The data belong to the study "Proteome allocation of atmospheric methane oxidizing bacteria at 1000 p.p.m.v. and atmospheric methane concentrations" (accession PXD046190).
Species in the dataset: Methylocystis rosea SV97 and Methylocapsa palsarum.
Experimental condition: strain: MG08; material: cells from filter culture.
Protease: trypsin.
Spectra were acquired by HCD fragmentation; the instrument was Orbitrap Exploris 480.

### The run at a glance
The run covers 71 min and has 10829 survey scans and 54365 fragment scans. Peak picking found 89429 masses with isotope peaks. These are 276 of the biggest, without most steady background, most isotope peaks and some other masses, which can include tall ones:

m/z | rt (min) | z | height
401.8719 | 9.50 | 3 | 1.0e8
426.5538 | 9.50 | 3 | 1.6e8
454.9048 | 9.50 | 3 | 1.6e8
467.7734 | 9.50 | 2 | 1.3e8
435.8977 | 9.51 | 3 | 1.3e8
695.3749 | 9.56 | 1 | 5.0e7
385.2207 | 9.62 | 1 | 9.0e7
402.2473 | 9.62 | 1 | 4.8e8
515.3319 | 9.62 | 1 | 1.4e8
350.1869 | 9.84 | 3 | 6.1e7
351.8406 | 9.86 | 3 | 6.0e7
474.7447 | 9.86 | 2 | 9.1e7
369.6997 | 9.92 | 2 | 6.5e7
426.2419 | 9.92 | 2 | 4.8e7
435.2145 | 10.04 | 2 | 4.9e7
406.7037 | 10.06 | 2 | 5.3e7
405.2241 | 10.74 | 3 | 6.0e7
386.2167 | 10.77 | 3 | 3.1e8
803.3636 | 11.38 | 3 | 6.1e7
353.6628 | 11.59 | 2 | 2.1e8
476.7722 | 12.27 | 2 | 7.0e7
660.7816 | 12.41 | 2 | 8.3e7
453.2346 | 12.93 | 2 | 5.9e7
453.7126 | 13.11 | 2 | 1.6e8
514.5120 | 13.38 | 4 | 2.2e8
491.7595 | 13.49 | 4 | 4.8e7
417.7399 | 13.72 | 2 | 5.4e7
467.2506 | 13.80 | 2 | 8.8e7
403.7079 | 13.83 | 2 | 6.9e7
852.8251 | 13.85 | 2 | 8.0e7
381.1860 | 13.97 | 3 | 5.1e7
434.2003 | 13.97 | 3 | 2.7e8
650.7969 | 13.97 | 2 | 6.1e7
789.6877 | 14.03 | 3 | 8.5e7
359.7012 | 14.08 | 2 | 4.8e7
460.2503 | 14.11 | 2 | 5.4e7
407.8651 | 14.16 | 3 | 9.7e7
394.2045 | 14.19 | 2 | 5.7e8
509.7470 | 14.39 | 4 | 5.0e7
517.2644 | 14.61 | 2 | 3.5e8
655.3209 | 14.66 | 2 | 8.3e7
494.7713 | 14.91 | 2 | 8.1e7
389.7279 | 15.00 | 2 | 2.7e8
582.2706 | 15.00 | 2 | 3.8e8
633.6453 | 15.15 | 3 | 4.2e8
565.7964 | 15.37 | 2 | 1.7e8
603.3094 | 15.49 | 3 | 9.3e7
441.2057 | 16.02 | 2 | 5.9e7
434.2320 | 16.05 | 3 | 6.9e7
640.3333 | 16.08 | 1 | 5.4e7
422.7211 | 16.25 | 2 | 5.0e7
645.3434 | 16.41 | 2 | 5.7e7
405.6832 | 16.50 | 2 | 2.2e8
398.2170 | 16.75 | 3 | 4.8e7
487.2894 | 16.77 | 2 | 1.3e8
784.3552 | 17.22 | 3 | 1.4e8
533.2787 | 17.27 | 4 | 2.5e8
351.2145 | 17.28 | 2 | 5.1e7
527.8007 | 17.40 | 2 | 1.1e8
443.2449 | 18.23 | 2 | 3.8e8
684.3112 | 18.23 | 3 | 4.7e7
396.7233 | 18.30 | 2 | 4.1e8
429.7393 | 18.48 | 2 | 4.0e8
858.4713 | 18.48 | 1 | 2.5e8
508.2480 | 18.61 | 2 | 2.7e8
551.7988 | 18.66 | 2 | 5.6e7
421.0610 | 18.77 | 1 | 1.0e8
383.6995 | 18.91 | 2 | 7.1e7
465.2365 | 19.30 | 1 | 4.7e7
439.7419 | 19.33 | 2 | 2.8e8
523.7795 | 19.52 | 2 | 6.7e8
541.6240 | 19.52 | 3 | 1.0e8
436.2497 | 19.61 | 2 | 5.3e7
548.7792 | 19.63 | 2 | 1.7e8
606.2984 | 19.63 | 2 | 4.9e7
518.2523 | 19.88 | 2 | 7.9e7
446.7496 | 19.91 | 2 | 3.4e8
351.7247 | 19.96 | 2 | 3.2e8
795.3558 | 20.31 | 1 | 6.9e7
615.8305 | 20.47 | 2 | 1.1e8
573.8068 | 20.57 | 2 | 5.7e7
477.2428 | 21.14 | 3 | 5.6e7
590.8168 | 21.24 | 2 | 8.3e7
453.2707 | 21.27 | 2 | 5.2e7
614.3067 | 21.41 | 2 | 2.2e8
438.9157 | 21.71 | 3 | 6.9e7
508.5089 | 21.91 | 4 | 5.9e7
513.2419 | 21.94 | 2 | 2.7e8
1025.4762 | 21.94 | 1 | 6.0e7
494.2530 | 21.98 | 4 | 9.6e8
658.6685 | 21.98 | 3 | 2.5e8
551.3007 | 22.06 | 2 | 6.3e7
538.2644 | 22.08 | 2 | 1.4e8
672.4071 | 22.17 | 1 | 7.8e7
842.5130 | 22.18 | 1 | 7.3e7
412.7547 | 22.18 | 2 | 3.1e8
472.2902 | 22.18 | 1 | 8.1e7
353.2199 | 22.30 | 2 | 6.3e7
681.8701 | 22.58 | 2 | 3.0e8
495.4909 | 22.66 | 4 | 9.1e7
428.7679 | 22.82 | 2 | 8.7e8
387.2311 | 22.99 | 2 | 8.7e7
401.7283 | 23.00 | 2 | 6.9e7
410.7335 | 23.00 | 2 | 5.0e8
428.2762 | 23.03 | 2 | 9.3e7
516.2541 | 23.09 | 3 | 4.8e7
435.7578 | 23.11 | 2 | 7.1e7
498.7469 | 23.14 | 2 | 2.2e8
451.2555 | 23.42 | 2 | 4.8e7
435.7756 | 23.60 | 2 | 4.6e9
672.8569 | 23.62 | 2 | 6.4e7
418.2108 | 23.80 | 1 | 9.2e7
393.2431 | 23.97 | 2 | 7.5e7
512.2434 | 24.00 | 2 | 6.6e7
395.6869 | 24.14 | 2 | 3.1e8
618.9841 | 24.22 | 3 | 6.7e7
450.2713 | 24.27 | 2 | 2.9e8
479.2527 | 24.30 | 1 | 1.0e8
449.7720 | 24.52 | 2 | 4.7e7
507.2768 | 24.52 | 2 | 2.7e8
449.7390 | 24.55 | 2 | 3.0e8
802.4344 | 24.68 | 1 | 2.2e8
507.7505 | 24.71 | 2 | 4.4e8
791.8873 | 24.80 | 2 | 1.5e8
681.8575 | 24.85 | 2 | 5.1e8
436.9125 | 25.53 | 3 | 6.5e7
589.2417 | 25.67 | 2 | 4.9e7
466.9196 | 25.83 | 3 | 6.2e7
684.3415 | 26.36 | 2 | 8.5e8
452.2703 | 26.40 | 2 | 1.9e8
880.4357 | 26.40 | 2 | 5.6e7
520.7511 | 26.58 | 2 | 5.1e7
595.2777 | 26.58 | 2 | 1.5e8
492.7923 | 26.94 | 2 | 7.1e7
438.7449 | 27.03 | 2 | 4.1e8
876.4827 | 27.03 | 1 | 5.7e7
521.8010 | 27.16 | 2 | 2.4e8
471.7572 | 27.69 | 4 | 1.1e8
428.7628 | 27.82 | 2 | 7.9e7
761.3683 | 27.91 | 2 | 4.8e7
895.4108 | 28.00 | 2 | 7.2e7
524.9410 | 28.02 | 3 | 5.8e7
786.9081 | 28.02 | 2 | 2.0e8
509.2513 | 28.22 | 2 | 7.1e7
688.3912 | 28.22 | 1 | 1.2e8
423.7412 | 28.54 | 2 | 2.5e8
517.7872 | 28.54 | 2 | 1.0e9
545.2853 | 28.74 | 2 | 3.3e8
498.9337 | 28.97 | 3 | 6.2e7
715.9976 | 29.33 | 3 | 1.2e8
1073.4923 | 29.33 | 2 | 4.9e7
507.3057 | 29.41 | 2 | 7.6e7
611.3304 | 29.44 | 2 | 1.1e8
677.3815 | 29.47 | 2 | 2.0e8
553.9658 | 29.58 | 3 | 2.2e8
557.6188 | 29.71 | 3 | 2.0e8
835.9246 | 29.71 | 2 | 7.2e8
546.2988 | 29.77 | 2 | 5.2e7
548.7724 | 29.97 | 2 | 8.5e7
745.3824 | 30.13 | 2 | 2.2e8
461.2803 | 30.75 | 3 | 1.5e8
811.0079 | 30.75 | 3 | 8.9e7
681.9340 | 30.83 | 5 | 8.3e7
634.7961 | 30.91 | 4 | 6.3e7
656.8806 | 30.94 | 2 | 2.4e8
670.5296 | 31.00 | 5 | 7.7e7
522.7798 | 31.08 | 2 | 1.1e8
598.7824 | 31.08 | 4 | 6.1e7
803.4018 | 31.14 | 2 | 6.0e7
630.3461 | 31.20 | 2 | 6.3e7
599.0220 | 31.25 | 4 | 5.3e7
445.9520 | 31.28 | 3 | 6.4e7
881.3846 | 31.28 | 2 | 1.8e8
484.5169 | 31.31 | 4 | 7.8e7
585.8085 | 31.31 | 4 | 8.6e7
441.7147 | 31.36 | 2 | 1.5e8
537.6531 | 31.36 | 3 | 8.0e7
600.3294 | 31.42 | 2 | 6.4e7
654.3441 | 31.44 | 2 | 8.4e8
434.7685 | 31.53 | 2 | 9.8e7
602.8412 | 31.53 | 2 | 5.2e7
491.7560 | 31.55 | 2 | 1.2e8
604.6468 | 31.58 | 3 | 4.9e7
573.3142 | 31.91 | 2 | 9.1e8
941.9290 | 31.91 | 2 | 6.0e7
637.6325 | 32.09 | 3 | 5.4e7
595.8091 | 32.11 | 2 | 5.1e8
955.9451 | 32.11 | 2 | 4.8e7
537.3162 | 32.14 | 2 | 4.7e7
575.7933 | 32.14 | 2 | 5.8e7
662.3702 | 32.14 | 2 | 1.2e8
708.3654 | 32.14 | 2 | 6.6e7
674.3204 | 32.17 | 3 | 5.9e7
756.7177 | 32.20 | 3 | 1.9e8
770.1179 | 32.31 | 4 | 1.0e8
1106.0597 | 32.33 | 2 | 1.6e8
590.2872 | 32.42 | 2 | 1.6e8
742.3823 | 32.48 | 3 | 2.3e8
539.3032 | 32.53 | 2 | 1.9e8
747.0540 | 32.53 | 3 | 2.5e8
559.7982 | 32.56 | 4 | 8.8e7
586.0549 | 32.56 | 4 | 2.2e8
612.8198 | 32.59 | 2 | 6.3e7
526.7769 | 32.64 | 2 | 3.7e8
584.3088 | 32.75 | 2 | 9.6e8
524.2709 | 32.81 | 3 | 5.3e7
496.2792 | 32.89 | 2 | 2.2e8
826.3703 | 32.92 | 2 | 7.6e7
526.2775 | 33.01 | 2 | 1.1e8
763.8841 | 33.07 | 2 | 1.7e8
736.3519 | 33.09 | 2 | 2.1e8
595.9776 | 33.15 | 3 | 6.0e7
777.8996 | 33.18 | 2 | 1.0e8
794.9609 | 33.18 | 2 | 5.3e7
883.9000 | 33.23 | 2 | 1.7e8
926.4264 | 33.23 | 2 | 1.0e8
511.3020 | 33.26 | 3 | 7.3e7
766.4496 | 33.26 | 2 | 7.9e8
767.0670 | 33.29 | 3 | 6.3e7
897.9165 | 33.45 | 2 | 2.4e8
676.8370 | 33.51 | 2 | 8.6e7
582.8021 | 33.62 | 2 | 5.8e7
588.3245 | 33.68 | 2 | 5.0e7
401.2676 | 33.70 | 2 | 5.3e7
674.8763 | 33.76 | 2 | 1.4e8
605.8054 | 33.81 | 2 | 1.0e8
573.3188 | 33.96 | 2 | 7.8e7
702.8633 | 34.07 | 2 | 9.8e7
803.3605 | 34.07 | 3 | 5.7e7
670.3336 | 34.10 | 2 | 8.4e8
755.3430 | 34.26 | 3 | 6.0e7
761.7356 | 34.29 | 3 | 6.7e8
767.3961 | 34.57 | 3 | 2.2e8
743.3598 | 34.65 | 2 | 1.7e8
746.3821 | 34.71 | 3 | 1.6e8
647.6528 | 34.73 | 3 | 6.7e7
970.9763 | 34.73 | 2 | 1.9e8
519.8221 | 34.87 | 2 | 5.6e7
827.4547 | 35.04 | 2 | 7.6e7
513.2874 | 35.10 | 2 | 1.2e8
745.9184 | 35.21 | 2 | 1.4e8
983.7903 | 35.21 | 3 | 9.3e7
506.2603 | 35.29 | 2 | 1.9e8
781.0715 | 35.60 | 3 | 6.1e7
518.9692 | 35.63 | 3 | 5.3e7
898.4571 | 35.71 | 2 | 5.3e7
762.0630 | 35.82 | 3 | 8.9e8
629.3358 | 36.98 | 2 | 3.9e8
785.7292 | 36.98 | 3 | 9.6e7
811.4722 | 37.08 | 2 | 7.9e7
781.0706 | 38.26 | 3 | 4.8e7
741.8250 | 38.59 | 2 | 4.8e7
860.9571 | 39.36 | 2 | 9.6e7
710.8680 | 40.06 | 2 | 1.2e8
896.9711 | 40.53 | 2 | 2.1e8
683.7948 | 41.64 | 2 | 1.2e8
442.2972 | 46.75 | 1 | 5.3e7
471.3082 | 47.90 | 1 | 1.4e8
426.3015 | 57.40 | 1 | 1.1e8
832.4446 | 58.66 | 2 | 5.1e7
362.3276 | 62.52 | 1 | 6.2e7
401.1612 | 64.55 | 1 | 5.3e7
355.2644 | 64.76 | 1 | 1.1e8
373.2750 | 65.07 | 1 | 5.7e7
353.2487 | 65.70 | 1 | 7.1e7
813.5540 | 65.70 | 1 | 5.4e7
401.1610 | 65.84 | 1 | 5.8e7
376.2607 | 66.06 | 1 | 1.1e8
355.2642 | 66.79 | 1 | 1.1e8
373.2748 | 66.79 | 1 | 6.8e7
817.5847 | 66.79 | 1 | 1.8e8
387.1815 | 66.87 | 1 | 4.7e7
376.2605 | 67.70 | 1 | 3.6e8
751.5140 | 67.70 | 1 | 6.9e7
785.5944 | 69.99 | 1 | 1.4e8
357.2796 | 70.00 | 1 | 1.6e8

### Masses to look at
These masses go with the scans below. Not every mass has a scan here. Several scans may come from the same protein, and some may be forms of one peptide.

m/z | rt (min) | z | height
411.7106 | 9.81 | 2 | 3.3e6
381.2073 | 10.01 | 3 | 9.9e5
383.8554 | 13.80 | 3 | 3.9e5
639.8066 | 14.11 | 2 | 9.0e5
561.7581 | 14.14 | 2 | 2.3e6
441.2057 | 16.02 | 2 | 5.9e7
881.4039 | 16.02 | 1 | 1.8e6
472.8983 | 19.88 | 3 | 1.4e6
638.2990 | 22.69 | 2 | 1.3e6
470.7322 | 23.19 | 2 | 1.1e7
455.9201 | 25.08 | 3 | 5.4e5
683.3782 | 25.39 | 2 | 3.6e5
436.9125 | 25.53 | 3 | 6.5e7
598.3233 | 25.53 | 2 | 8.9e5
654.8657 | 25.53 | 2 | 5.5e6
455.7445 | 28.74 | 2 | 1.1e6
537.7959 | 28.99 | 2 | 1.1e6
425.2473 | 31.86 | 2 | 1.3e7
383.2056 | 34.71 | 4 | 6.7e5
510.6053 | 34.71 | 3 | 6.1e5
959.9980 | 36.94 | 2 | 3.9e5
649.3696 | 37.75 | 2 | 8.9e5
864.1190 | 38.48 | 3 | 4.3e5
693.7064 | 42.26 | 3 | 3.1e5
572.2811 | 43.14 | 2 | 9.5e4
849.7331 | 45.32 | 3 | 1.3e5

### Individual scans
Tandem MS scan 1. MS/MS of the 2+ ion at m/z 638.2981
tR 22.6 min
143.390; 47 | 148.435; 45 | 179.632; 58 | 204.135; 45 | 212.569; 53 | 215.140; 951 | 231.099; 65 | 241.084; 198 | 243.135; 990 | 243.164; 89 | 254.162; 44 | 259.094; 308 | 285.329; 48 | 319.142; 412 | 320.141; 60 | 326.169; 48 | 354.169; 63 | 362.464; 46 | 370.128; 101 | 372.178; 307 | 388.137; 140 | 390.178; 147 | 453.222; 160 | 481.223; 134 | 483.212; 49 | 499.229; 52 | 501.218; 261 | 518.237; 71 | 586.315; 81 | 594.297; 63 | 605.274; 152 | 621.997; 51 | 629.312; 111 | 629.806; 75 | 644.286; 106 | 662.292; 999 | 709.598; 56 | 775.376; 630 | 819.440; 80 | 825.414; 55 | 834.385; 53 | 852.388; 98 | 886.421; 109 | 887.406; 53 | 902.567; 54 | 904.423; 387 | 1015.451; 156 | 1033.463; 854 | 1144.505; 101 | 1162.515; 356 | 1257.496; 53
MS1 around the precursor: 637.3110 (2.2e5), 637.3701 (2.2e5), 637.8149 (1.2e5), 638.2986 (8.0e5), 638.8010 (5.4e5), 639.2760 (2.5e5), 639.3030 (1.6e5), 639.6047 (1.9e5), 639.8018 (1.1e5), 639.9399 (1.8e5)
Peak identities: y2 = 319.142, y3 = 390.178, y4 = 518.237, y5 = 605.274, y6 = 662.292, y7 = 775.376, y8 = 904.423, y9 = 1033.463, y10 = 1162.515, b2 = 243.135, b3 = 372.178, b4 = 501.218, b8 = 886.421, y6-H2O = 644.286, y9-H2O = 1015.451, y10-H2O = 1144.505, b3-H2O = 354.169, b4-H2O = 483.212, a2 = 215.140, internal EE-CO = 231.099, internal EE-H2O = 241.084, internal EE = 259.094, internal EEE-H2O = 370.128, internal EEE = 388.137
Best hit: IEEELGSQAHY
P(correct): 0.99
Source protein: Enolase (eno, A0A1I3YA65)

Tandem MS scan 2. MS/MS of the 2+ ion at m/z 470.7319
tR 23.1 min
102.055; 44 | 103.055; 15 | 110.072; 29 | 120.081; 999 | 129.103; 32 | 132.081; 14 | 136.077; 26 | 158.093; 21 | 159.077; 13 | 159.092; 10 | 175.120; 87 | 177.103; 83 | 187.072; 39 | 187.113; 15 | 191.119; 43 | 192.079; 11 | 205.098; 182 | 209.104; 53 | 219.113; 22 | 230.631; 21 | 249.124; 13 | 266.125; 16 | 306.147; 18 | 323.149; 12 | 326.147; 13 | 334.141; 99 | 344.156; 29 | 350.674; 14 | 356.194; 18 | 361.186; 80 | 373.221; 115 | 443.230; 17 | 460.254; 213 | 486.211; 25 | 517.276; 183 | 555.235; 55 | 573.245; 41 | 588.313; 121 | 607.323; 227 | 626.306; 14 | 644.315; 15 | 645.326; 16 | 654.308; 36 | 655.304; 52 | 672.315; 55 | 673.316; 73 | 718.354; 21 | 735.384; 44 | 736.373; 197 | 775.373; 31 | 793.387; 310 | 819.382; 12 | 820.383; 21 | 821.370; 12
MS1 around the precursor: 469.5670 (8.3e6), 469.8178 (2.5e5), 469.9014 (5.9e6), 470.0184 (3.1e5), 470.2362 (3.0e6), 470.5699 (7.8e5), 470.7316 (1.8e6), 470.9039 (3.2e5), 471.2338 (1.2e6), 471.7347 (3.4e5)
Peak identities: y1 = 175.120, y3 = 373.221, y4 = 460.254, y4²⁺ = 230.631, y5 = 607.323, y6 = 736.373, y7 = 793.387, b2 = 205.098, b3 = 334.141, y1-NH3 = 158.093, y3-NH3 = 356.194, y4-NH3 = 443.230, y6-H2O = 718.354, y7-H2O = 775.373, a2 = 177.103, a3 = 306.147, internal GE-CO = 159.077, internal GE = 187.072, immonium E = 102.055, immonium F = 120.081
Best hit: FGEFSPTR
P(correct): 0.99
Source protein: Small ribosomal subunit protein uS19 (rpsS, A0A1I3YCC5)

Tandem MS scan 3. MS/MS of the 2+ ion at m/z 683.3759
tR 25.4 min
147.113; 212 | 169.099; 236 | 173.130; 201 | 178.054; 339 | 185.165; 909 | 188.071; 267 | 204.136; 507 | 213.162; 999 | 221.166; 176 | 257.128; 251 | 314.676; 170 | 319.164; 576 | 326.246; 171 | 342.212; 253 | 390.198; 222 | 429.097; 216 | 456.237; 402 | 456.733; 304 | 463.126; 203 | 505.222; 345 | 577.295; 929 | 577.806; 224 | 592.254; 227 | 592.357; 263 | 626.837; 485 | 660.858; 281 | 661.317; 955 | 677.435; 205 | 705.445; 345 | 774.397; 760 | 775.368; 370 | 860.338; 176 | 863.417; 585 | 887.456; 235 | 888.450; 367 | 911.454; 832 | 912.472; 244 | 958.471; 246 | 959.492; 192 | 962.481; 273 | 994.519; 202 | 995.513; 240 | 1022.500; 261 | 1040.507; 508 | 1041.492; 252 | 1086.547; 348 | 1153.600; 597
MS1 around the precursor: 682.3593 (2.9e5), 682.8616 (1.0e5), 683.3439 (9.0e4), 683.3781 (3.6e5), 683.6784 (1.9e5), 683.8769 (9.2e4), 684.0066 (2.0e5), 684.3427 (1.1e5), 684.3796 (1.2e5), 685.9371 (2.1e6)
Peak identities: y1 = 147.113, y2 = 319.164, y3 = 390.198, y4 = 505.222, y6 = 661.317, y7 = 774.397, y8 = 911.454, y8²⁺ = 456.237, y9 = 1040.507, y10 = 1153.600, y10²⁺ = 577.295, y11²⁺ = 626.837, b2 = 213.162, b3 = 326.246, b5 = 592.357, b6 = 705.445, y9-H2O = 1022.500, a2 = 185.165, a6 = 677.435
Best hit: IVIEHLGVDAD[+57.0215]K
P(correct): 0.50
Also possible: IVIEHLGVDADK[+57.0215], 0.25
Too few site-determining ions to place the modification firmly.
Source protein: Acyl carrier protein (acpP, A0A1I3WS03), if the peptide is right

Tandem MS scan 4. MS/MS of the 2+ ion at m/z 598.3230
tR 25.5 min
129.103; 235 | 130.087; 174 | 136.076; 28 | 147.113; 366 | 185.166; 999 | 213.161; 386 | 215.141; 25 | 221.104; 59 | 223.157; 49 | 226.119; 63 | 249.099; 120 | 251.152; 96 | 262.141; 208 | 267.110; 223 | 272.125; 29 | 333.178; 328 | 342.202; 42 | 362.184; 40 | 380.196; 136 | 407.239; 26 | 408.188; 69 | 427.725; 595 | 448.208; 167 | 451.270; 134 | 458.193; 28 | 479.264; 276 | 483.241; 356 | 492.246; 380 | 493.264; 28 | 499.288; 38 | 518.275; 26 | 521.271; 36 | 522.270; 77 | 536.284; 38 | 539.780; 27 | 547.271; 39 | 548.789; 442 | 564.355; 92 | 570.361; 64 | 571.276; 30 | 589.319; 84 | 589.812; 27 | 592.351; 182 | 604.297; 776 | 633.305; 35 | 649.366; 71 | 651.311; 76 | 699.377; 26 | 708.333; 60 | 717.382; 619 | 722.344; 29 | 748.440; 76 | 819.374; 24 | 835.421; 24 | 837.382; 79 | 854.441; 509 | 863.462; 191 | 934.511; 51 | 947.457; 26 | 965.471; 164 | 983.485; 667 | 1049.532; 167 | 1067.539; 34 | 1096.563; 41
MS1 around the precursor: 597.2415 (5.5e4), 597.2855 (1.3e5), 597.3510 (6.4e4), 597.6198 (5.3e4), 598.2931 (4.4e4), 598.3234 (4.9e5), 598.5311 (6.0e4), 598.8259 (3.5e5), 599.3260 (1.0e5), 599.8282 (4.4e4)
Peak identities: y1 = 147.113, y2 = 262.141, y3 = 333.178, y4 = 448.208, y5 = 547.271, y6 = 604.297, y7 = 717.382, y8 = 854.441, y8²⁺ = 427.725, y9 = 983.485, y9²⁺ = 492.246, y10 = 1096.563, y10²⁺ = 548.789, b2 = 213.161, b3 = 342.202, b4 = 479.264, b5 = 592.351, b6 = 649.366, b7 = 748.440, b8 = 863.462, b9 = 934.511, b10 = 1049.532, y1-H2O = 129.103, y1-NH3 = 130.087, y7-H2O = 699.377, y9-H2O = 965.471, y9-H2O²⁺ = 483.241, y10-H2O²⁺ = 539.780, a2 = 185.166, a4 = 451.270, a5 = 564.355, parent-H2O²⁺ = 589.319, parent-NH3²⁺ = 589.812, internal HL-CO = 223.157, internal EH-H2O = 249.099, internal HL = 251.152, internal EH = 267.110, internal GVD = 272.125, internal IEH-H2O = 362.184, internal IEH = 380.196
Best hit: VIEHLGVDADK
P(correct): 0.99
Source protein: Acyl carrier protein (acpP, A0A1I3WS03)

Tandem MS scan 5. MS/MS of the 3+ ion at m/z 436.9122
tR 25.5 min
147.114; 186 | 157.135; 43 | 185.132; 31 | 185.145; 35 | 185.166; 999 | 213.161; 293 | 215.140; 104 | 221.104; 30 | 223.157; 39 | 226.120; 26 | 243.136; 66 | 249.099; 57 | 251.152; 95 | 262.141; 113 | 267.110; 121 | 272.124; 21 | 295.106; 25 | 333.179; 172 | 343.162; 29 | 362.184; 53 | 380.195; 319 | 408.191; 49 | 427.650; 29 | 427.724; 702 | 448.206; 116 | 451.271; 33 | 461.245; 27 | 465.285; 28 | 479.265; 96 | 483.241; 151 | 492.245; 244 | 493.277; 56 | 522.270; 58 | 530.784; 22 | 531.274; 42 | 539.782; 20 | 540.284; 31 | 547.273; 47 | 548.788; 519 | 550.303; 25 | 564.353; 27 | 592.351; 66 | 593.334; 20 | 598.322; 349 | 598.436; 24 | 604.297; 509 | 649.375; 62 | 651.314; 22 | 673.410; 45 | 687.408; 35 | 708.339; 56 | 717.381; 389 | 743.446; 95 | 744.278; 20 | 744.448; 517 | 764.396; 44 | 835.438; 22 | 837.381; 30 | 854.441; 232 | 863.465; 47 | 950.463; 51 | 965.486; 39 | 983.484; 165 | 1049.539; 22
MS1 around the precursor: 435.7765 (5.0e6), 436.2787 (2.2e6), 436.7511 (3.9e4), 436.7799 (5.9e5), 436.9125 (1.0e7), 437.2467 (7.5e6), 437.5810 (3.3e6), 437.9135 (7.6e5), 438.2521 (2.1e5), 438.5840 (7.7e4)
Against scan 4, the neutral mass is about 113.08 Da heavier. The two peak together, so the shorter may have broken off the longer in the ion source. The peaks in common include that scan's y5, y6, y7, y8, y8²⁺, y9, y9²⁺ and y10²⁺. Shifted by that mass: that scan's b4 to 592.351 (b5 here).
Peak identities: y1 = 147.114, y2 = 262.141, y3 = 333.179, y4 = 448.206, y5 = 547.273, y6 = 604.297, y7 = 717.381, y8 = 854.441, y8²⁺ = 427.724, y9 = 983.484, y9²⁺ = 492.245, y10²⁺ = 548.788, y11²⁺ = 598.322, b2 = 213.161, b5 = 592.351, y9-H2O²⁺ = 483.241, y10-H2O²⁺ = 539.782, b7-H2O = 744.448, a2 = 185.166, a5 = 564.353, internal IE-CO = 215.140, internal HL-CO = 223.157, internal IE = 243.136, internal EH-H2O = 249.099, internal HL = 251.152, internal EH = 267.110, internal GVD = 272.124, internal GVDA = 343.162, internal IEH-H2O = 362.184, internal IEH = 380.195, internal VIEH = 479.265, internal IEHL = 493.277
Best hit: IVIEHLGVDADK
P(correct): 0.99
Source protein: Acyl carrier protein (acpP, A0A1I3WS03)

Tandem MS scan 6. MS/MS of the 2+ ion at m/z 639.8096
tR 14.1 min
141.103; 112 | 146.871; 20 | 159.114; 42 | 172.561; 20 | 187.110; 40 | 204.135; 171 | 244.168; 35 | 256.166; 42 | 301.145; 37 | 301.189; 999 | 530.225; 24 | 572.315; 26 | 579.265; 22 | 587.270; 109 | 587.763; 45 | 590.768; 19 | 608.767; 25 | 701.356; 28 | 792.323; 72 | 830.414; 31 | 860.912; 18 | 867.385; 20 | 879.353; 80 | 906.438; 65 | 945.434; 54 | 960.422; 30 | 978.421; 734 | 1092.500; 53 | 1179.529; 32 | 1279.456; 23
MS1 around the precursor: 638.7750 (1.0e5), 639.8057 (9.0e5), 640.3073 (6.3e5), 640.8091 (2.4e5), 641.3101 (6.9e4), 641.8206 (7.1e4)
Peak identities: no assignments
Best hit: no confident match

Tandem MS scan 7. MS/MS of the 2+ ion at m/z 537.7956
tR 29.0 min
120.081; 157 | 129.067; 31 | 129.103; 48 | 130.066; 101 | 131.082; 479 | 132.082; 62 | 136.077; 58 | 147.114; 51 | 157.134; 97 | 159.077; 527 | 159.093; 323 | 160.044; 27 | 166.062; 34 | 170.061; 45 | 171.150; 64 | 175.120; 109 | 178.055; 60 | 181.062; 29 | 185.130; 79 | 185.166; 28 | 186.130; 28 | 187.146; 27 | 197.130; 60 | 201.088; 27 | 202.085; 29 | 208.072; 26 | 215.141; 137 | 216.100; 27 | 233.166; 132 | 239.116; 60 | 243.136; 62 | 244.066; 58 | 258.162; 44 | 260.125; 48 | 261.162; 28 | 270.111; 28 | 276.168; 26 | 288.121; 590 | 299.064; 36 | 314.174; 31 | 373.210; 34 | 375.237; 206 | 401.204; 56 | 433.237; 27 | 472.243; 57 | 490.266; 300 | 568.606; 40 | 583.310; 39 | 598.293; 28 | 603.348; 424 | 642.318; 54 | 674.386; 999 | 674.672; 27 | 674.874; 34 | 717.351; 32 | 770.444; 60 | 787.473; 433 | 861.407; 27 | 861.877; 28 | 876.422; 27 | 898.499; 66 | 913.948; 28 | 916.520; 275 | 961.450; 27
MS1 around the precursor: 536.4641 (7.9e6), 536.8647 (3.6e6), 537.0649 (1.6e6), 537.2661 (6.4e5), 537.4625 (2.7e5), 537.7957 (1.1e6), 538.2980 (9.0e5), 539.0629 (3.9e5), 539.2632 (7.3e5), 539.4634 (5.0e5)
Peak identities: y1 = 175.120, y4 = 490.266, y5 = 603.348, y6 = 674.386, y7 = 787.473, y8 = 916.520, b2 = 159.077, b3 = 288.121, b4 = 401.204, b5 = 472.243, y7-NH3 = 770.444, y8-H2O = 898.499, b3-H2O = 270.111, a2 = 131.082, a3 = 260.125, a4 = 373.210, internal IA-CO = 157.134, internal IA = 185.130, internal EI-CO = 215.141, internal EI = 243.136, internal EIA = 314.174
Best hit: GTEIAIIDSR
P(correct): 0.70

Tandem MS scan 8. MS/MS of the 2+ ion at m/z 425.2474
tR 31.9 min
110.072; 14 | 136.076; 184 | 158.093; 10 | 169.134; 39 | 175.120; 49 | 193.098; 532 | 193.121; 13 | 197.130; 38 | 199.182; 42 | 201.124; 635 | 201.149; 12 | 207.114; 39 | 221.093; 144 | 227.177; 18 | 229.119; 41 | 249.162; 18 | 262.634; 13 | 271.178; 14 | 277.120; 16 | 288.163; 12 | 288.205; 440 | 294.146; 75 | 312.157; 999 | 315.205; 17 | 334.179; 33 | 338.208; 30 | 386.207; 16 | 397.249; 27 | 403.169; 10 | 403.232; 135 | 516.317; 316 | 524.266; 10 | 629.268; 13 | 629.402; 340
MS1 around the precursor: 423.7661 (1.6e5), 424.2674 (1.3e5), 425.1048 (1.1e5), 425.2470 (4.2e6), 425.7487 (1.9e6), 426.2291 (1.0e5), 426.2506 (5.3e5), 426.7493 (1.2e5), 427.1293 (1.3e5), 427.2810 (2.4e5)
Peak identities: y1 = 175.120, y2 = 288.205, y3 = 403.232, y4 = 516.317, y5 = 629.402, y5²⁺ = 315.205, b2 = 221.093, b3 = 334.179, y1-NH3 = 158.093, y2-NH3 = 271.178, y3-NH3 = 386.207, a2 = 193.098, internal IL-CO = 199.182, internal LD-CO = 201.124, internal IL = 227.177, internal LD = 229.119, immonium Y = 136.076
Best hit: GYILDLR
P(correct): 0.95
Source protein: Carboxyl-terminal processing protease (SAMN05444581_10521, A0A1I3Y6W3)

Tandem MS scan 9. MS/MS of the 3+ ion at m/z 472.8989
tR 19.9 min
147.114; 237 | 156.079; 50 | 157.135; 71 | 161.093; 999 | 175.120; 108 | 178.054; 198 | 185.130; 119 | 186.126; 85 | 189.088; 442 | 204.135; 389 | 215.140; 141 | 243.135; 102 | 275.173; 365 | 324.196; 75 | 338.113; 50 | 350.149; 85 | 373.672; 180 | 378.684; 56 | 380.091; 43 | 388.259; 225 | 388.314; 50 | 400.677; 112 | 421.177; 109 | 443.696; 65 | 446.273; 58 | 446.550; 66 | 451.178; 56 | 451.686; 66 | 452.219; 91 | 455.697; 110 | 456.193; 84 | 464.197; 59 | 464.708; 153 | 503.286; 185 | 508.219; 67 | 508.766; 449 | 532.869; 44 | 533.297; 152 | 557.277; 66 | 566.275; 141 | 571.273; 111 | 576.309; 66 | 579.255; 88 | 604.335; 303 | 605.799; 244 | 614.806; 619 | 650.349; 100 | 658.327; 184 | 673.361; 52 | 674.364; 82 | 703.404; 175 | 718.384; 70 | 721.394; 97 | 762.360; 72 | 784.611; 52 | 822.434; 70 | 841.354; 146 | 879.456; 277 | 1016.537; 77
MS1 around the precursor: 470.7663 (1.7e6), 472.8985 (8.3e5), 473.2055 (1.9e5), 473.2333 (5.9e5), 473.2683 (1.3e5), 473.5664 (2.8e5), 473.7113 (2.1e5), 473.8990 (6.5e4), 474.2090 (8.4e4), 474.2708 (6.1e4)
Peak identities: y1 = 147.114, y2 = 204.135, y3 = 275.173, y4 = 388.259, y5 = 503.286, y6 = 650.349, y7 = 721.394, y8 = 822.434, y9 = 879.456, y10 = 1016.537, y10²⁺ = 508.766, y11²⁺ = 566.275, y12²⁺ = 614.806, y13²⁺ = 658.327, b2 = 189.088, y2-H2O = 186.126, y11-H2O²⁺ = 557.277, y12-H2O²⁺ = 605.799, a2 = 161.093, internal IA-CO = 157.135, internal IA = 185.130, internal PDH = 350.149, internal PDHGT = 508.219, internal PDHGTA = 579.255
Best hit: TSPDHGTAFDIAGK
P(correct): 0.99
Source protein: 4-hydroxythreonine-4-phosphate dehydrogenase (pdxA, A0ABX6EIH2, Methylocystis rosea)

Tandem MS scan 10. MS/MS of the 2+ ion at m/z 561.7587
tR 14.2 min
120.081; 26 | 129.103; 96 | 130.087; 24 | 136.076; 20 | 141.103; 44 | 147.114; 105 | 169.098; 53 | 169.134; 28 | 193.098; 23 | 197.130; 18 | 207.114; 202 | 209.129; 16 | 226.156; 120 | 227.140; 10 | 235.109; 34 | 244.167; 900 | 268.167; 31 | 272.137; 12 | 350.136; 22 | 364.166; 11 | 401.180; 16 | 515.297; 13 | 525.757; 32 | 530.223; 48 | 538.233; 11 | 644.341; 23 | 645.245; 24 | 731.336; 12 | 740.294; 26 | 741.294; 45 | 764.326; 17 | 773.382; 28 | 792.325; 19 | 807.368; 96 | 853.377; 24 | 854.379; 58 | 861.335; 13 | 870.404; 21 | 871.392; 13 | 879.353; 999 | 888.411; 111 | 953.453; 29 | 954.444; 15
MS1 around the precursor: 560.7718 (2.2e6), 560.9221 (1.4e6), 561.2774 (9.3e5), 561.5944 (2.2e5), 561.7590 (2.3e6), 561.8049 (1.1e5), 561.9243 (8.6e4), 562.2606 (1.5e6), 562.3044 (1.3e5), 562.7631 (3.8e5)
Peak identities: y1 = 147.114, y2 = 244.167, y4 = 515.297, y5 = 644.341, y6 = 773.382, y7 = 888.411, b2 = 235.109, b3 = 350.136, b6 = 764.326, b7 = 879.353, y1-H2O = 129.103, y1-NH3 = 130.087, y2-H2O = 226.156, y2-NH3 = 227.140, y7-H2O = 870.404, y7-NH3 = 871.392, b7-H2O = 861.335, a2 = 207.114, internal RD = 272.137, internal ERD = 401.180, internal DEER = 530.223, immonium F = 120.081
Best hit: SFDEERDPK
P(correct): 0.99
Source protein: Cold shock protein (Beta-ribbon, CspA family) (SAMN05444581_11311, A0A1I4B4B4)

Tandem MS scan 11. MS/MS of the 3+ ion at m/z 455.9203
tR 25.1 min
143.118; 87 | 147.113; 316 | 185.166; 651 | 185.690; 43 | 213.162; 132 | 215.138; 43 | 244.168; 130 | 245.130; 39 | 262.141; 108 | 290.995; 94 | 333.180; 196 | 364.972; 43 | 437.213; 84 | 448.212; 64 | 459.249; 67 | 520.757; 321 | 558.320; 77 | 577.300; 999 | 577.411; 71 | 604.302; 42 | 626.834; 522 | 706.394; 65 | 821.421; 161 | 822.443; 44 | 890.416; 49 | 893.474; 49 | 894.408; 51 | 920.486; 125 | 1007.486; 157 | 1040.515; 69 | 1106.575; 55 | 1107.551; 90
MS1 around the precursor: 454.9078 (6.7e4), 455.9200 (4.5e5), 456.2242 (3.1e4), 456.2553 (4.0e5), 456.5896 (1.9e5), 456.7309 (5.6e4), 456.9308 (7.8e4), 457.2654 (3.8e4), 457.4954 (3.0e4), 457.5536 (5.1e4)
Peak identities: y1 = 147.113, y2 = 262.141, y3 = 333.180, y4 = 448.212, y6 = 604.302, y9 = 1040.515, y9²⁺ = 520.757, y10²⁺ = 577.300, y11²⁺ = 626.834, b2 = 213.162, a2 = 185.166
Best hit: IVIEH[+57.0215]LGVDADK
P(correct): 0.40
Also possible: IVIE[+57.0215]HLGVDADK, 0.30
Too few site-determining ions to place the modification firmly.
Source protein: Acyl carrier protein (acpP, A0A1I3WS03), if the peptide is right

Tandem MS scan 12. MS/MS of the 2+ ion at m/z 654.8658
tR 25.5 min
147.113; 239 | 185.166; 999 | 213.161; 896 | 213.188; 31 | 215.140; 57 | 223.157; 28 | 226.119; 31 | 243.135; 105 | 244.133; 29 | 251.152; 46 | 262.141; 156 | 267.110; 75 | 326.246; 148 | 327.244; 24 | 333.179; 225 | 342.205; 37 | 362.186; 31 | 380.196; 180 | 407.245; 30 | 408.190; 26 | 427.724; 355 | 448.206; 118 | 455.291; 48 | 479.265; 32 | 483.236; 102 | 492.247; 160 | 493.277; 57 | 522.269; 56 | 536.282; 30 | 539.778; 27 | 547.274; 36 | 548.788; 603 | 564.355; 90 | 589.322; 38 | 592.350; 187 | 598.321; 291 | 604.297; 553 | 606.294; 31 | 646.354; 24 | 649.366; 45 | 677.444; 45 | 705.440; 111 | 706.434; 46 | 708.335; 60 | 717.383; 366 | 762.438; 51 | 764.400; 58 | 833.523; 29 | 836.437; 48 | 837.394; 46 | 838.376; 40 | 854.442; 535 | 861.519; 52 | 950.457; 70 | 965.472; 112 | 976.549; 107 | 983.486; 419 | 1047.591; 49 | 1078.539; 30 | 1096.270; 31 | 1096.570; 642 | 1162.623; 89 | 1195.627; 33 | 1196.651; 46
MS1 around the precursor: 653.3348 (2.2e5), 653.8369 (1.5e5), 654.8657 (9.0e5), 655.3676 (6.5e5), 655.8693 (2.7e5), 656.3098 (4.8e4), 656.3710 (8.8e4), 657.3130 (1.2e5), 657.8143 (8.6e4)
The same neutral mass as scan 5, in a different charge state and at about the same time. Shared peaks include that scan's y6, y7, y8, y8²⁺, y9, y9²⁺, y10²⁺ and y11²⁺.
Peak identities: y1 = 147.113, y2 = 262.141, y3 = 333.179, y4 = 448.206, y5 = 547.274, y6 = 604.297, y7 = 717.383, y8 = 854.442, y8²⁺ = 427.724, y9 = 983.486, y9²⁺ = 492.247, y10 = 1096.570, y10²⁺ = 548.788, y11²⁺ = 598.321, b2 = 213.161, b3 = 326.246, b4 = 455.291, b5 = 592.350, b6 = 705.440, b8 = 861.519, b9 = 976.549, b10 = 1047.591, b11 = 1162.623, y2-H2O = 244.133, y8-H2O = 836.437, y9-H2O = 965.472, y9-H2O²⁺ = 483.236, y10-H2O²⁺ = 539.778, y11-H2O²⁺ = 589.322, a2 = 185.166, a5 = 564.355, parent-NH3²⁺ = 646.354, internal IE-CO = 215.140, internal HL-CO = 223.157, internal IE = 243.135, internal HL = 251.152, internal EH = 267.110, internal VIE = 342.205, internal IEH-H2O = 362.186, internal IEH = 380.196, internal HLGV = 407.245, internal VIEH = 479.265, internal IEHL = 493.277
Best hit: IVIEHLGVDADK
P(correct): 0.99
Source protein: Acyl carrier protein (acpP, A0A1I3WS03)

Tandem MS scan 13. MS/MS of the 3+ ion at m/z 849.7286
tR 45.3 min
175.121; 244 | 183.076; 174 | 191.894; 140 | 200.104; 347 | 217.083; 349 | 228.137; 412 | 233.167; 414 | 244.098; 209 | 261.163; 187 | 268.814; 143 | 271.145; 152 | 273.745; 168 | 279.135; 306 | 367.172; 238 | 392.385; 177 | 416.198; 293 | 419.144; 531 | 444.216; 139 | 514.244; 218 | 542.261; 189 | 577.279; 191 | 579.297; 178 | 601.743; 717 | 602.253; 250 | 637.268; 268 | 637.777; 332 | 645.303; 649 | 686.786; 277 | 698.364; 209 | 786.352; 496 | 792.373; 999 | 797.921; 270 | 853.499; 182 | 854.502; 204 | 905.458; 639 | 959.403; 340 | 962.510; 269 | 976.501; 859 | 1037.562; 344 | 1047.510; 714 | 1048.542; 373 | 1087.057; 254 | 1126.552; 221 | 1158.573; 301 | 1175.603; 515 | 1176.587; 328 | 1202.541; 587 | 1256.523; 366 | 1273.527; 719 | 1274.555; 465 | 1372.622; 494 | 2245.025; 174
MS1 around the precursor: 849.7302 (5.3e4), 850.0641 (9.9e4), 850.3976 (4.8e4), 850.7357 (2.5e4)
Peak identities: y2 = 279.135, y3 = 416.198, y5 = 645.303, y6 = 792.373, y7 = 905.458, y8 = 976.501, y10 = 1175.603, b2 = 217.083, b4 = 419.144, b9 = 959.403, b12 = 1273.527, y10-NH3 = 1158.573, y10-H2O²⁺ = 579.297, internal QA = 200.104, internal LN = 228.137, internal LF-CO = 233.167, internal LF = 261.163, internal FTQH = 514.244
Best hit: TDSDPSDQLNEAVQAALFTQHPY
P(correct): 0.99
Source protein: Zinc protease (SAMN05444581_104168, A0A1I3XY85)

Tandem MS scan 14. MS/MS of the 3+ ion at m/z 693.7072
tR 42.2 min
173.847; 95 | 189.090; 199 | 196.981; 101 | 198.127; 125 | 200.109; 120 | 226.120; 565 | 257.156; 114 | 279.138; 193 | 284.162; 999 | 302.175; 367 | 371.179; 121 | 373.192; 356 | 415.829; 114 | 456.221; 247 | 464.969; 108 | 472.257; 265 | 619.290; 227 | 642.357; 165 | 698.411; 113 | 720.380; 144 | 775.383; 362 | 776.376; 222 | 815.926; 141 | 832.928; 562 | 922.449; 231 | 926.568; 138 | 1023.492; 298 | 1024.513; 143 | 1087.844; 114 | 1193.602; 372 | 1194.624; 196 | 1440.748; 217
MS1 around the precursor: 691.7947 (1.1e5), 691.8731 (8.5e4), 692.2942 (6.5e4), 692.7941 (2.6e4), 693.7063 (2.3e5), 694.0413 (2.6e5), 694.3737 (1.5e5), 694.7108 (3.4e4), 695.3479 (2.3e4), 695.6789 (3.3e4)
Peak identities: y4 = 456.221, y5 = 619.290, y7 = 775.383, y8 = 922.449, y9 = 1023.492, y11 = 1193.602, y13²⁺ = 720.380, y15²⁺ = 832.928, b2 = 189.090, b3 = 302.175, b3-H2O = 284.162, internal PQ-CO = 198.127, internal PQ = 226.120, internal PQF = 373.192, internal PQFV = 472.257
Best hit: STILPQFVGLTFGVYN[+0.9840]GHK
P(correct): 0.95
Source protein: Small ribosomal subunit protein uS19 (rpsS, A0A1I3YCC5)

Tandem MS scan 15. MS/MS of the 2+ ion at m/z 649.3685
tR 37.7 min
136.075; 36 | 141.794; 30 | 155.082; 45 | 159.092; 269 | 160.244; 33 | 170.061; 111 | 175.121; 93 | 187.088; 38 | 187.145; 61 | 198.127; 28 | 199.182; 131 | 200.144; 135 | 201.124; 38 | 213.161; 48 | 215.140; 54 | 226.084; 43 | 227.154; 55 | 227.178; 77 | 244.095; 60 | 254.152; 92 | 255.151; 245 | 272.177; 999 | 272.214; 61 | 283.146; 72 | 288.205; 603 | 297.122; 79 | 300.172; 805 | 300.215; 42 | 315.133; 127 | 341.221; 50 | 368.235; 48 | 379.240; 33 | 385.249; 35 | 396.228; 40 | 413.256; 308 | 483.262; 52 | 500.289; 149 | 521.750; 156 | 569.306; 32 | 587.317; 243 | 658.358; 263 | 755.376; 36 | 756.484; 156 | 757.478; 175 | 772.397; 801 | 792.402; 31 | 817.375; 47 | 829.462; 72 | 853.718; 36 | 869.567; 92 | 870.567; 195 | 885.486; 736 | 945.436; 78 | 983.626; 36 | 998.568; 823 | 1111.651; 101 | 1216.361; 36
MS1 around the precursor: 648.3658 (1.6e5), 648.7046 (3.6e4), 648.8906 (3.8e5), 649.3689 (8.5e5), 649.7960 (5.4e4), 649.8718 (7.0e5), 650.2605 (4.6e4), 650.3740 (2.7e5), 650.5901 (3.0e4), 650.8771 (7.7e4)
Peak identities: y1 = 175.121, y2 = 288.205, y4 = 500.289, y5 = 587.317, y6 = 658.358, y7 = 772.397, y8 = 885.486, y9 = 998.568, y10 = 1111.651, b2 = 300.172, b3 = 413.256, y4-NH3 = 483.262, y5-H2O = 569.306, y7-NH3 = 755.376, a2 = 272.177, internal LL-CO = 199.182, internal LL = 227.178, internal LLN = 341.221, immonium W = 159.092
Best hit: WLLLNASPDLR
P(correct): 0.99
Source protein: Coenzyme PQQ synthesis protein B (pqqB, A0A1I3Z2U2)

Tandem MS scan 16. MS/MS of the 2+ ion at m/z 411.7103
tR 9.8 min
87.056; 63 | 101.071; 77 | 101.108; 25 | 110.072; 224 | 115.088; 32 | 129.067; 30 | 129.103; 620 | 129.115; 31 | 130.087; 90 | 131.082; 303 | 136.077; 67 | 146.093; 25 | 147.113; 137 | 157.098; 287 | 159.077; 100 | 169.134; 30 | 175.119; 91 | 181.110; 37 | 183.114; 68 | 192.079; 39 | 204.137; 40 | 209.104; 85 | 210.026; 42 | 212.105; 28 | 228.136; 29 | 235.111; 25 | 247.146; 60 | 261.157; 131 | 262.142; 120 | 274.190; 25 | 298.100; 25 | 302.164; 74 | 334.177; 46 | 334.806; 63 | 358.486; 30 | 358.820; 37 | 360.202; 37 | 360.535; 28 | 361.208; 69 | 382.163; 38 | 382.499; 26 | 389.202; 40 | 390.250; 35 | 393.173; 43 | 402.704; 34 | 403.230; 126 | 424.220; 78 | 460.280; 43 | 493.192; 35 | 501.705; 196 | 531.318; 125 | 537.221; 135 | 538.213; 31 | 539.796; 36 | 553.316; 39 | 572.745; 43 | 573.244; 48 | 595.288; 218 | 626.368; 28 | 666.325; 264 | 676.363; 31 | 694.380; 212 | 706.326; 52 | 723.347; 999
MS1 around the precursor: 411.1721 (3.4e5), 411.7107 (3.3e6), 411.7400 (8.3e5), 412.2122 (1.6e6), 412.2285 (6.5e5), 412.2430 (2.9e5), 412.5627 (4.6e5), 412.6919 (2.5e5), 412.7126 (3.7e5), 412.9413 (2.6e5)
Peak identities: y1 = 147.113, y2 = 204.137, y3 = 261.157, y4 = 424.220, y6 = 595.288, y7 = 666.325, y8 = 723.347, b2 = 157.098, b3 = 228.136, y1-NH3 = 130.087, y8-NH3 = 706.326, a2 = 129.103, parent-H2O²⁺ = 402.704, internal GA-CO = 101.071, internal GA = 129.067, immonium N = 87.056, immonium K = 101.108, immonium Y = 136.077
Best hit: VGAGNYGGK
P(correct): 0.99
Source protein: Formylmethanofuran--tetrahydromethanopterin formyltransferase (fhcD, A0ABX6ELI2, Methylocystis rosea)

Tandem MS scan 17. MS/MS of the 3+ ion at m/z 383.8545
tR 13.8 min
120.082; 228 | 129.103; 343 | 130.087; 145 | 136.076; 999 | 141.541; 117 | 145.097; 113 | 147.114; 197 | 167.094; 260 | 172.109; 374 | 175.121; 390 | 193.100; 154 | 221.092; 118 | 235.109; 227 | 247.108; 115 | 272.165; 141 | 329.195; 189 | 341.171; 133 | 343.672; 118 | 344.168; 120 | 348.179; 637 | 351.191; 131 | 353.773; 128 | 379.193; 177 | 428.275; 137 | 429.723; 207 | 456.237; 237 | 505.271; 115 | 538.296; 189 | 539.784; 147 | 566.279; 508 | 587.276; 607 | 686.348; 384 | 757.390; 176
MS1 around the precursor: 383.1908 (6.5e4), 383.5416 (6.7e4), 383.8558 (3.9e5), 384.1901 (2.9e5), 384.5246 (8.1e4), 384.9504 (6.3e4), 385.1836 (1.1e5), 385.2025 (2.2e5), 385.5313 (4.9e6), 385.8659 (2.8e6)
Peak identities: y1 = 175.121, y3 = 456.237, y4 = 587.276, y5 = 686.348, y5²⁺ = 343.672, y6 = 757.390, y6²⁺ = 379.193, y7²⁺ = 429.723, y8³⁺ = 341.171, y2-H2O = 351.191, internal TAV = 272.165, immonium Y = 136.076
Best hit: AGYTAVMSH[+57.0215]R
P(correct): 0.70
Source protein: Enolase (eno, A0A1I3YA65), if the peptide is right

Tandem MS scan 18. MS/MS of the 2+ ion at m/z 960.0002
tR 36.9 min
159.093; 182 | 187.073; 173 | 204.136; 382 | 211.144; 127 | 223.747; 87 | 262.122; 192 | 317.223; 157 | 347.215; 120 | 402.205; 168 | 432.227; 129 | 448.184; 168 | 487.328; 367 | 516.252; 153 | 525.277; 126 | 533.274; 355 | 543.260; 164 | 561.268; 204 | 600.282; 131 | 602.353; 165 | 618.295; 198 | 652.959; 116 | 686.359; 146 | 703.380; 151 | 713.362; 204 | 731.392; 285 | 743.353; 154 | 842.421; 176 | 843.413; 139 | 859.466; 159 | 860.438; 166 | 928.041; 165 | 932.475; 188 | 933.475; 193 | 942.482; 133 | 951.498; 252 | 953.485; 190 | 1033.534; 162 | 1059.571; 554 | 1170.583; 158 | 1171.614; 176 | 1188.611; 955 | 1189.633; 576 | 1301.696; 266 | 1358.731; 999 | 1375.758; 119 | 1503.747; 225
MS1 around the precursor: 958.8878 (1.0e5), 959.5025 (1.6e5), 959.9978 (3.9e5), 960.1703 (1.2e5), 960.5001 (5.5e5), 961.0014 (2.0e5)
Peak identities: y5 = 487.328, y6 = 602.353, y7 = 731.392, y8 = 859.466, y10 = 1059.571, y12 = 1301.696, y13 = 1358.731, b2 = 187.073, b5 = 448.184, b6 = 561.268, b7 = 618.295, b9 = 860.438, b12 = 1188.611, y9-H2O = 942.482, y11-NH3 = 1171.614, b6-H2O = 543.260, b7-H2O = 600.282, b8-H2O = 713.362, b9-H2O = 842.421, b12-H2O = 1170.583, a6 = 533.274, parent-NH3²⁺ = 951.498, internal FGG = 262.122
Best hit: GEFGGLGIEVTQEDGAIKV
P(correct): 0.99
Source protein: Carboxyl-terminal processing protease (SAMN05444581_10521, A0A1I3Y6W3)

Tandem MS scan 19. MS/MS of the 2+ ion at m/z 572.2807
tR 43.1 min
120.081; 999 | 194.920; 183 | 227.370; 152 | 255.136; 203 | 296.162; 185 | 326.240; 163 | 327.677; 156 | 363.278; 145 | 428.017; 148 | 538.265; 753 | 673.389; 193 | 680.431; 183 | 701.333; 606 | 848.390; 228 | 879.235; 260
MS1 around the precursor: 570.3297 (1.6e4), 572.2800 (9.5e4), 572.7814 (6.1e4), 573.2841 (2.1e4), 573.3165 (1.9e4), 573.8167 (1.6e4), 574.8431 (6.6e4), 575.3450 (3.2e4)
Peak identities: y4 = 538.265, y5 = 701.333, y6 = 848.390, b3 = 296.162, immonium F = 120.081
Best hit: [-17.0265]-QIAFYSFER
P(correct): 0.90
Source protein: Oligoendopeptidase F (SAMN05444581_101150, A0A1I3VW62)

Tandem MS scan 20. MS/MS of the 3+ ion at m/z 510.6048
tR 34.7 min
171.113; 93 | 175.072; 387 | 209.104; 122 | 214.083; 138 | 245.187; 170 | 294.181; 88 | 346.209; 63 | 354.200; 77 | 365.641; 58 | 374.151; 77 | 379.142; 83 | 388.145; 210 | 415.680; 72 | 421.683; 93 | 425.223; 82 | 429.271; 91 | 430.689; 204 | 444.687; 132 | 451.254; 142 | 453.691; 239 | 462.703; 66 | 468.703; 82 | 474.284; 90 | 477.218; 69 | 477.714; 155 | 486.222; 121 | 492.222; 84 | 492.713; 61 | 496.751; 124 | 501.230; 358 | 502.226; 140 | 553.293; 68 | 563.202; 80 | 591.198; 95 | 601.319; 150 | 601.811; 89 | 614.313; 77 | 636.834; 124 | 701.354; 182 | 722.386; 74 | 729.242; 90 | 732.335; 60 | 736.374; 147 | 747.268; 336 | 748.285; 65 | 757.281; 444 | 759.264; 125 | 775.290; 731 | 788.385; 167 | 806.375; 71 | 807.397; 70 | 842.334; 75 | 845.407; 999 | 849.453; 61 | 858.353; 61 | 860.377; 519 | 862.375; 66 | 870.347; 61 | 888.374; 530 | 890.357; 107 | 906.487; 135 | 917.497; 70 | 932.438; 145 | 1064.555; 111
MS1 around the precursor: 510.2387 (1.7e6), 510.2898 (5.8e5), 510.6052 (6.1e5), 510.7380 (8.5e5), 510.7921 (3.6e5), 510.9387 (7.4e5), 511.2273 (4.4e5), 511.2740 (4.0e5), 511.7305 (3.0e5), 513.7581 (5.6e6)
Peak identities: y2 = 294.181, y3 = 425.223, y7 = 917.497, y8 = 1064.555, y9²⁺ = 601.319, y10²⁺ = 636.834, b9²⁺ = 496.751, b10²⁺ = 553.293
Best hit: SGIAHFLEHLMFK
P(correct): 0.90
Source protein: Zinc protease (SAMN05444581_104168, A0A1I3XY85)

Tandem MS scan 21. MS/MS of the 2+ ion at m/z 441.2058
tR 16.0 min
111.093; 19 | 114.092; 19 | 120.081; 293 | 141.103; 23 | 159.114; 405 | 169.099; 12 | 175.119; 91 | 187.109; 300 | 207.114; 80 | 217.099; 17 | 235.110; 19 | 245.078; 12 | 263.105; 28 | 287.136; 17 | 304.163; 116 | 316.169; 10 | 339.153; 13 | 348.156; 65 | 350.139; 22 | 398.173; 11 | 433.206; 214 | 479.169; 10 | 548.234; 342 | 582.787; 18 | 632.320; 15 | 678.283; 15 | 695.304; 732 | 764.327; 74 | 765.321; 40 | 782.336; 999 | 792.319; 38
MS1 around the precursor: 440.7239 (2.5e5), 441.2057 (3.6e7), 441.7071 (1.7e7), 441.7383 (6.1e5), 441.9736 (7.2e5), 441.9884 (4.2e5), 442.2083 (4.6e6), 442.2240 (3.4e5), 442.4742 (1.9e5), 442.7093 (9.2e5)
Peak identities: y1 = 175.119, y2 = 304.163, y3 = 433.206, y4 = 548.234, y5 = 695.304, y5²⁺ = 348.156, y6 = 782.336, b2 = 187.109, y2-NH3 = 287.136, y5-NH3 = 678.283, y5-H2O²⁺ = 339.153, y6-H2O = 764.327, b2-H2O = 169.099, b3-H2O = 316.169, a2 = 159.114, internal SF-CO = 207.114, internal SF-H2O = 217.099, internal SF = 235.110, internal DE = 245.078, internal FD = 263.105, internal SFD = 350.139, immonium F = 120.081
Best hit: VSFDEER
P(correct): 0.98
Source protein: Cold shock protein (Beta-ribbon, CspA family) (SAMN05444581_11311, A0A1I4B4B4)

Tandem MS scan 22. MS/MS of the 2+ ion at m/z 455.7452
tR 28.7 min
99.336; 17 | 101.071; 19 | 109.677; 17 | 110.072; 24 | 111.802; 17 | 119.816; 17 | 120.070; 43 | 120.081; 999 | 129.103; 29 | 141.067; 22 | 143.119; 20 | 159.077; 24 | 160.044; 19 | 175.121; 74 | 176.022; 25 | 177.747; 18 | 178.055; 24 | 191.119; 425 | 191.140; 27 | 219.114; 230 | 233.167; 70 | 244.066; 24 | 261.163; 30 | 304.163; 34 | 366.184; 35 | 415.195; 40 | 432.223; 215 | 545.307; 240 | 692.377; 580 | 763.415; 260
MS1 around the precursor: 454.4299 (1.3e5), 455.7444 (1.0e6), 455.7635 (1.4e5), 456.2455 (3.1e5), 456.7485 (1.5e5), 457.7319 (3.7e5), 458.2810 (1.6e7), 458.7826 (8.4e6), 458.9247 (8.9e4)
Peak identities: y1 = 175.121, y2 = 304.163, y3 = 432.223, y4 = 545.307, y5 = 692.377, y6 = 763.415, b2 = 219.114, b3 = 366.184, y3-NH3 = 415.195, a2 = 191.119, internal FI-CO = 233.167, internal FI = 261.163, immonium Q = 101.071, immonium F = 120.081
Best hit: FAFIQER
P(correct): 0.99
Source protein: DNA topoisomerase 4 subunit B (parE, A0ABX6EEW4, Methylocystis rosea)

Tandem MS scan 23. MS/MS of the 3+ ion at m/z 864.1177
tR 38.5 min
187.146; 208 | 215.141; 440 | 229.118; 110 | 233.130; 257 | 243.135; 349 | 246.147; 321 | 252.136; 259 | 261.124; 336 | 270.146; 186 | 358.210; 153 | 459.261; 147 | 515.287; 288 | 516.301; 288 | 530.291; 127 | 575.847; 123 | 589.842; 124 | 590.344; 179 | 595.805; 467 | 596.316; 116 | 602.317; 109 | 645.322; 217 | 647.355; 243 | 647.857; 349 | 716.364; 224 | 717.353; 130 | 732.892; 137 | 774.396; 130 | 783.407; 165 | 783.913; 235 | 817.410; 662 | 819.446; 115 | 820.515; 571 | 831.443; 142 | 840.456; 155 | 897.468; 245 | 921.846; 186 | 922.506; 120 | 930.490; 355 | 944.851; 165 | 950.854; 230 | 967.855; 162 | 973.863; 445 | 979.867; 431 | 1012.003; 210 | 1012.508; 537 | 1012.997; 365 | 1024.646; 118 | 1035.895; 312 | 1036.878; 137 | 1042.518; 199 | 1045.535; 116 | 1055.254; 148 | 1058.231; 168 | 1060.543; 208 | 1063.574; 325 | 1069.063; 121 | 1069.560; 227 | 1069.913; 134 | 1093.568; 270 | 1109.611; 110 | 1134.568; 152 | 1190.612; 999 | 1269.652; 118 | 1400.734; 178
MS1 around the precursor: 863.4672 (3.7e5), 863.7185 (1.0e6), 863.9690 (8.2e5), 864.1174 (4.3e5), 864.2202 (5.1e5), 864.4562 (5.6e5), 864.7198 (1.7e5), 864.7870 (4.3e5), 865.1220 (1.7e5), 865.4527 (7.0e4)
Peak identities: no assignments
Best hit: unknown

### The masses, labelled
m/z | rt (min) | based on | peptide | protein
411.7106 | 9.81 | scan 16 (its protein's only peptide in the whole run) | VGAGNYGGK | fhcD (rests on one peptide)
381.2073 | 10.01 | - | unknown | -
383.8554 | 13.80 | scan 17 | AGYTAVMSH[+57.0215]R (uncertain) | eno, if the peptide is right
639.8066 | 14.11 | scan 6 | unknown | -
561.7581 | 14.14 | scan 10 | SFDEERDPK | Cold shock protein (Beta-ribbon, CspA family) (A0A1I4B4B4)
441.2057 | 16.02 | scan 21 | VSFDEER | Cold shock protein (Beta-ribbon, CspA family) (A0A1I4B4B4)
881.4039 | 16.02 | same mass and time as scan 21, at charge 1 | VSFDEER | Cold shock protein (Beta-ribbon, CspA family) (A0A1I4B4B4)
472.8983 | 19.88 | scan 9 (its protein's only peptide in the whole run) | TSPDHGTAFDIAGK | pdxA (rests on one peptide)
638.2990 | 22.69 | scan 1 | IEEELGSQAHY | eno
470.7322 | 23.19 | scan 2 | FGEFSPTR | rpsS
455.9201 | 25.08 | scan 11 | IVIEH[+57.0215]LGVDADK (only a guess) | acpP, if the peptide is right
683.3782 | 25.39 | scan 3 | IVIEHLGVDAD[+57.0215]K (only a guess) | acpP, if the peptide is right
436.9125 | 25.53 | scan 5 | IVIEHLGVDADK | acpP
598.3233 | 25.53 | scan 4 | VIEHLGVDADK | acpP
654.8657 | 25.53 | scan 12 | IVIEHLGVDADK | acpP
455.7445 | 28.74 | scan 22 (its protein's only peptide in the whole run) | FAFIQER | parE (rests on one peptide)
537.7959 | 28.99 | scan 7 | GTEIAIIDSR (uncertain) | -
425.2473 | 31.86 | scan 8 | GYILDLR | Carboxyl-terminal processing protease (A0A1I3Y6W3)
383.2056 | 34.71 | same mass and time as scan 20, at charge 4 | SGIAHFLEHLMFK | Zinc protease (A0A1I3XY85)
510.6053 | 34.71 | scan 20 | SGIAHFLEHLMFK | Zinc protease (A0A1I3XY85)
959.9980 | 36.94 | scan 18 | GEFGGLGIEVTQEDGAIKV | Carboxyl-terminal processing protease (A0A1I3Y6W3)
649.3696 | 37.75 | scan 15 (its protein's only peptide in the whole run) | WLLLNASPDLR | pqqB (rests on one peptide)
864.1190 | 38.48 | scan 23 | unknown | -
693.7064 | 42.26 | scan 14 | STILPQFVGLTFGVYN[+0.9840]GHK | rpsS
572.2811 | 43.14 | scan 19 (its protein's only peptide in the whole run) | [-17.0265]-QIAFYSFER | Oligoendopeptidase F (A0A1I3VW62) (rests on one peptide)
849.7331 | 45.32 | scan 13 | TDSDPSDQLNEAVQAALFTQHPY | Zinc protease (A0A1I3XY85)

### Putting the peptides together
- Scans 2 and 14: 2 peptides of Small ribosomal subunit protein uS19 (rpsS, A0A1I3YCC5). These scans cover residues 38-56 and 71-78 of its 92 residues.
- Scans 4, 5 and 12: 2 peptides of Acyl carrier protein (acpP, A0A1I3WS03). These scans cover residues 11-22 of its 79 residues. Scans 3 and 11 may belong here too.
- Scans 8 and 18: 2 peptides of Carboxyl-terminal processing protease (SAMN05444581_10521, A0A1I3Y6W3). These scans cover residues 102-120 and 238-244 of its 449 residues.
- Scans 10 and 21: 2 peptides of Cold shock protein (Beta-ribbon, CspA family) (SAMN05444581_11311, A0A1I4B4B4). These scans cover residues 48-57 of its 69 residues.
- Scans 13 and 20: 2 peptides of Zinc protease (SAMN05444581_104168, A0A1I3XY85). These scans cover residues 76-88 and 165-187 of its 469 residues.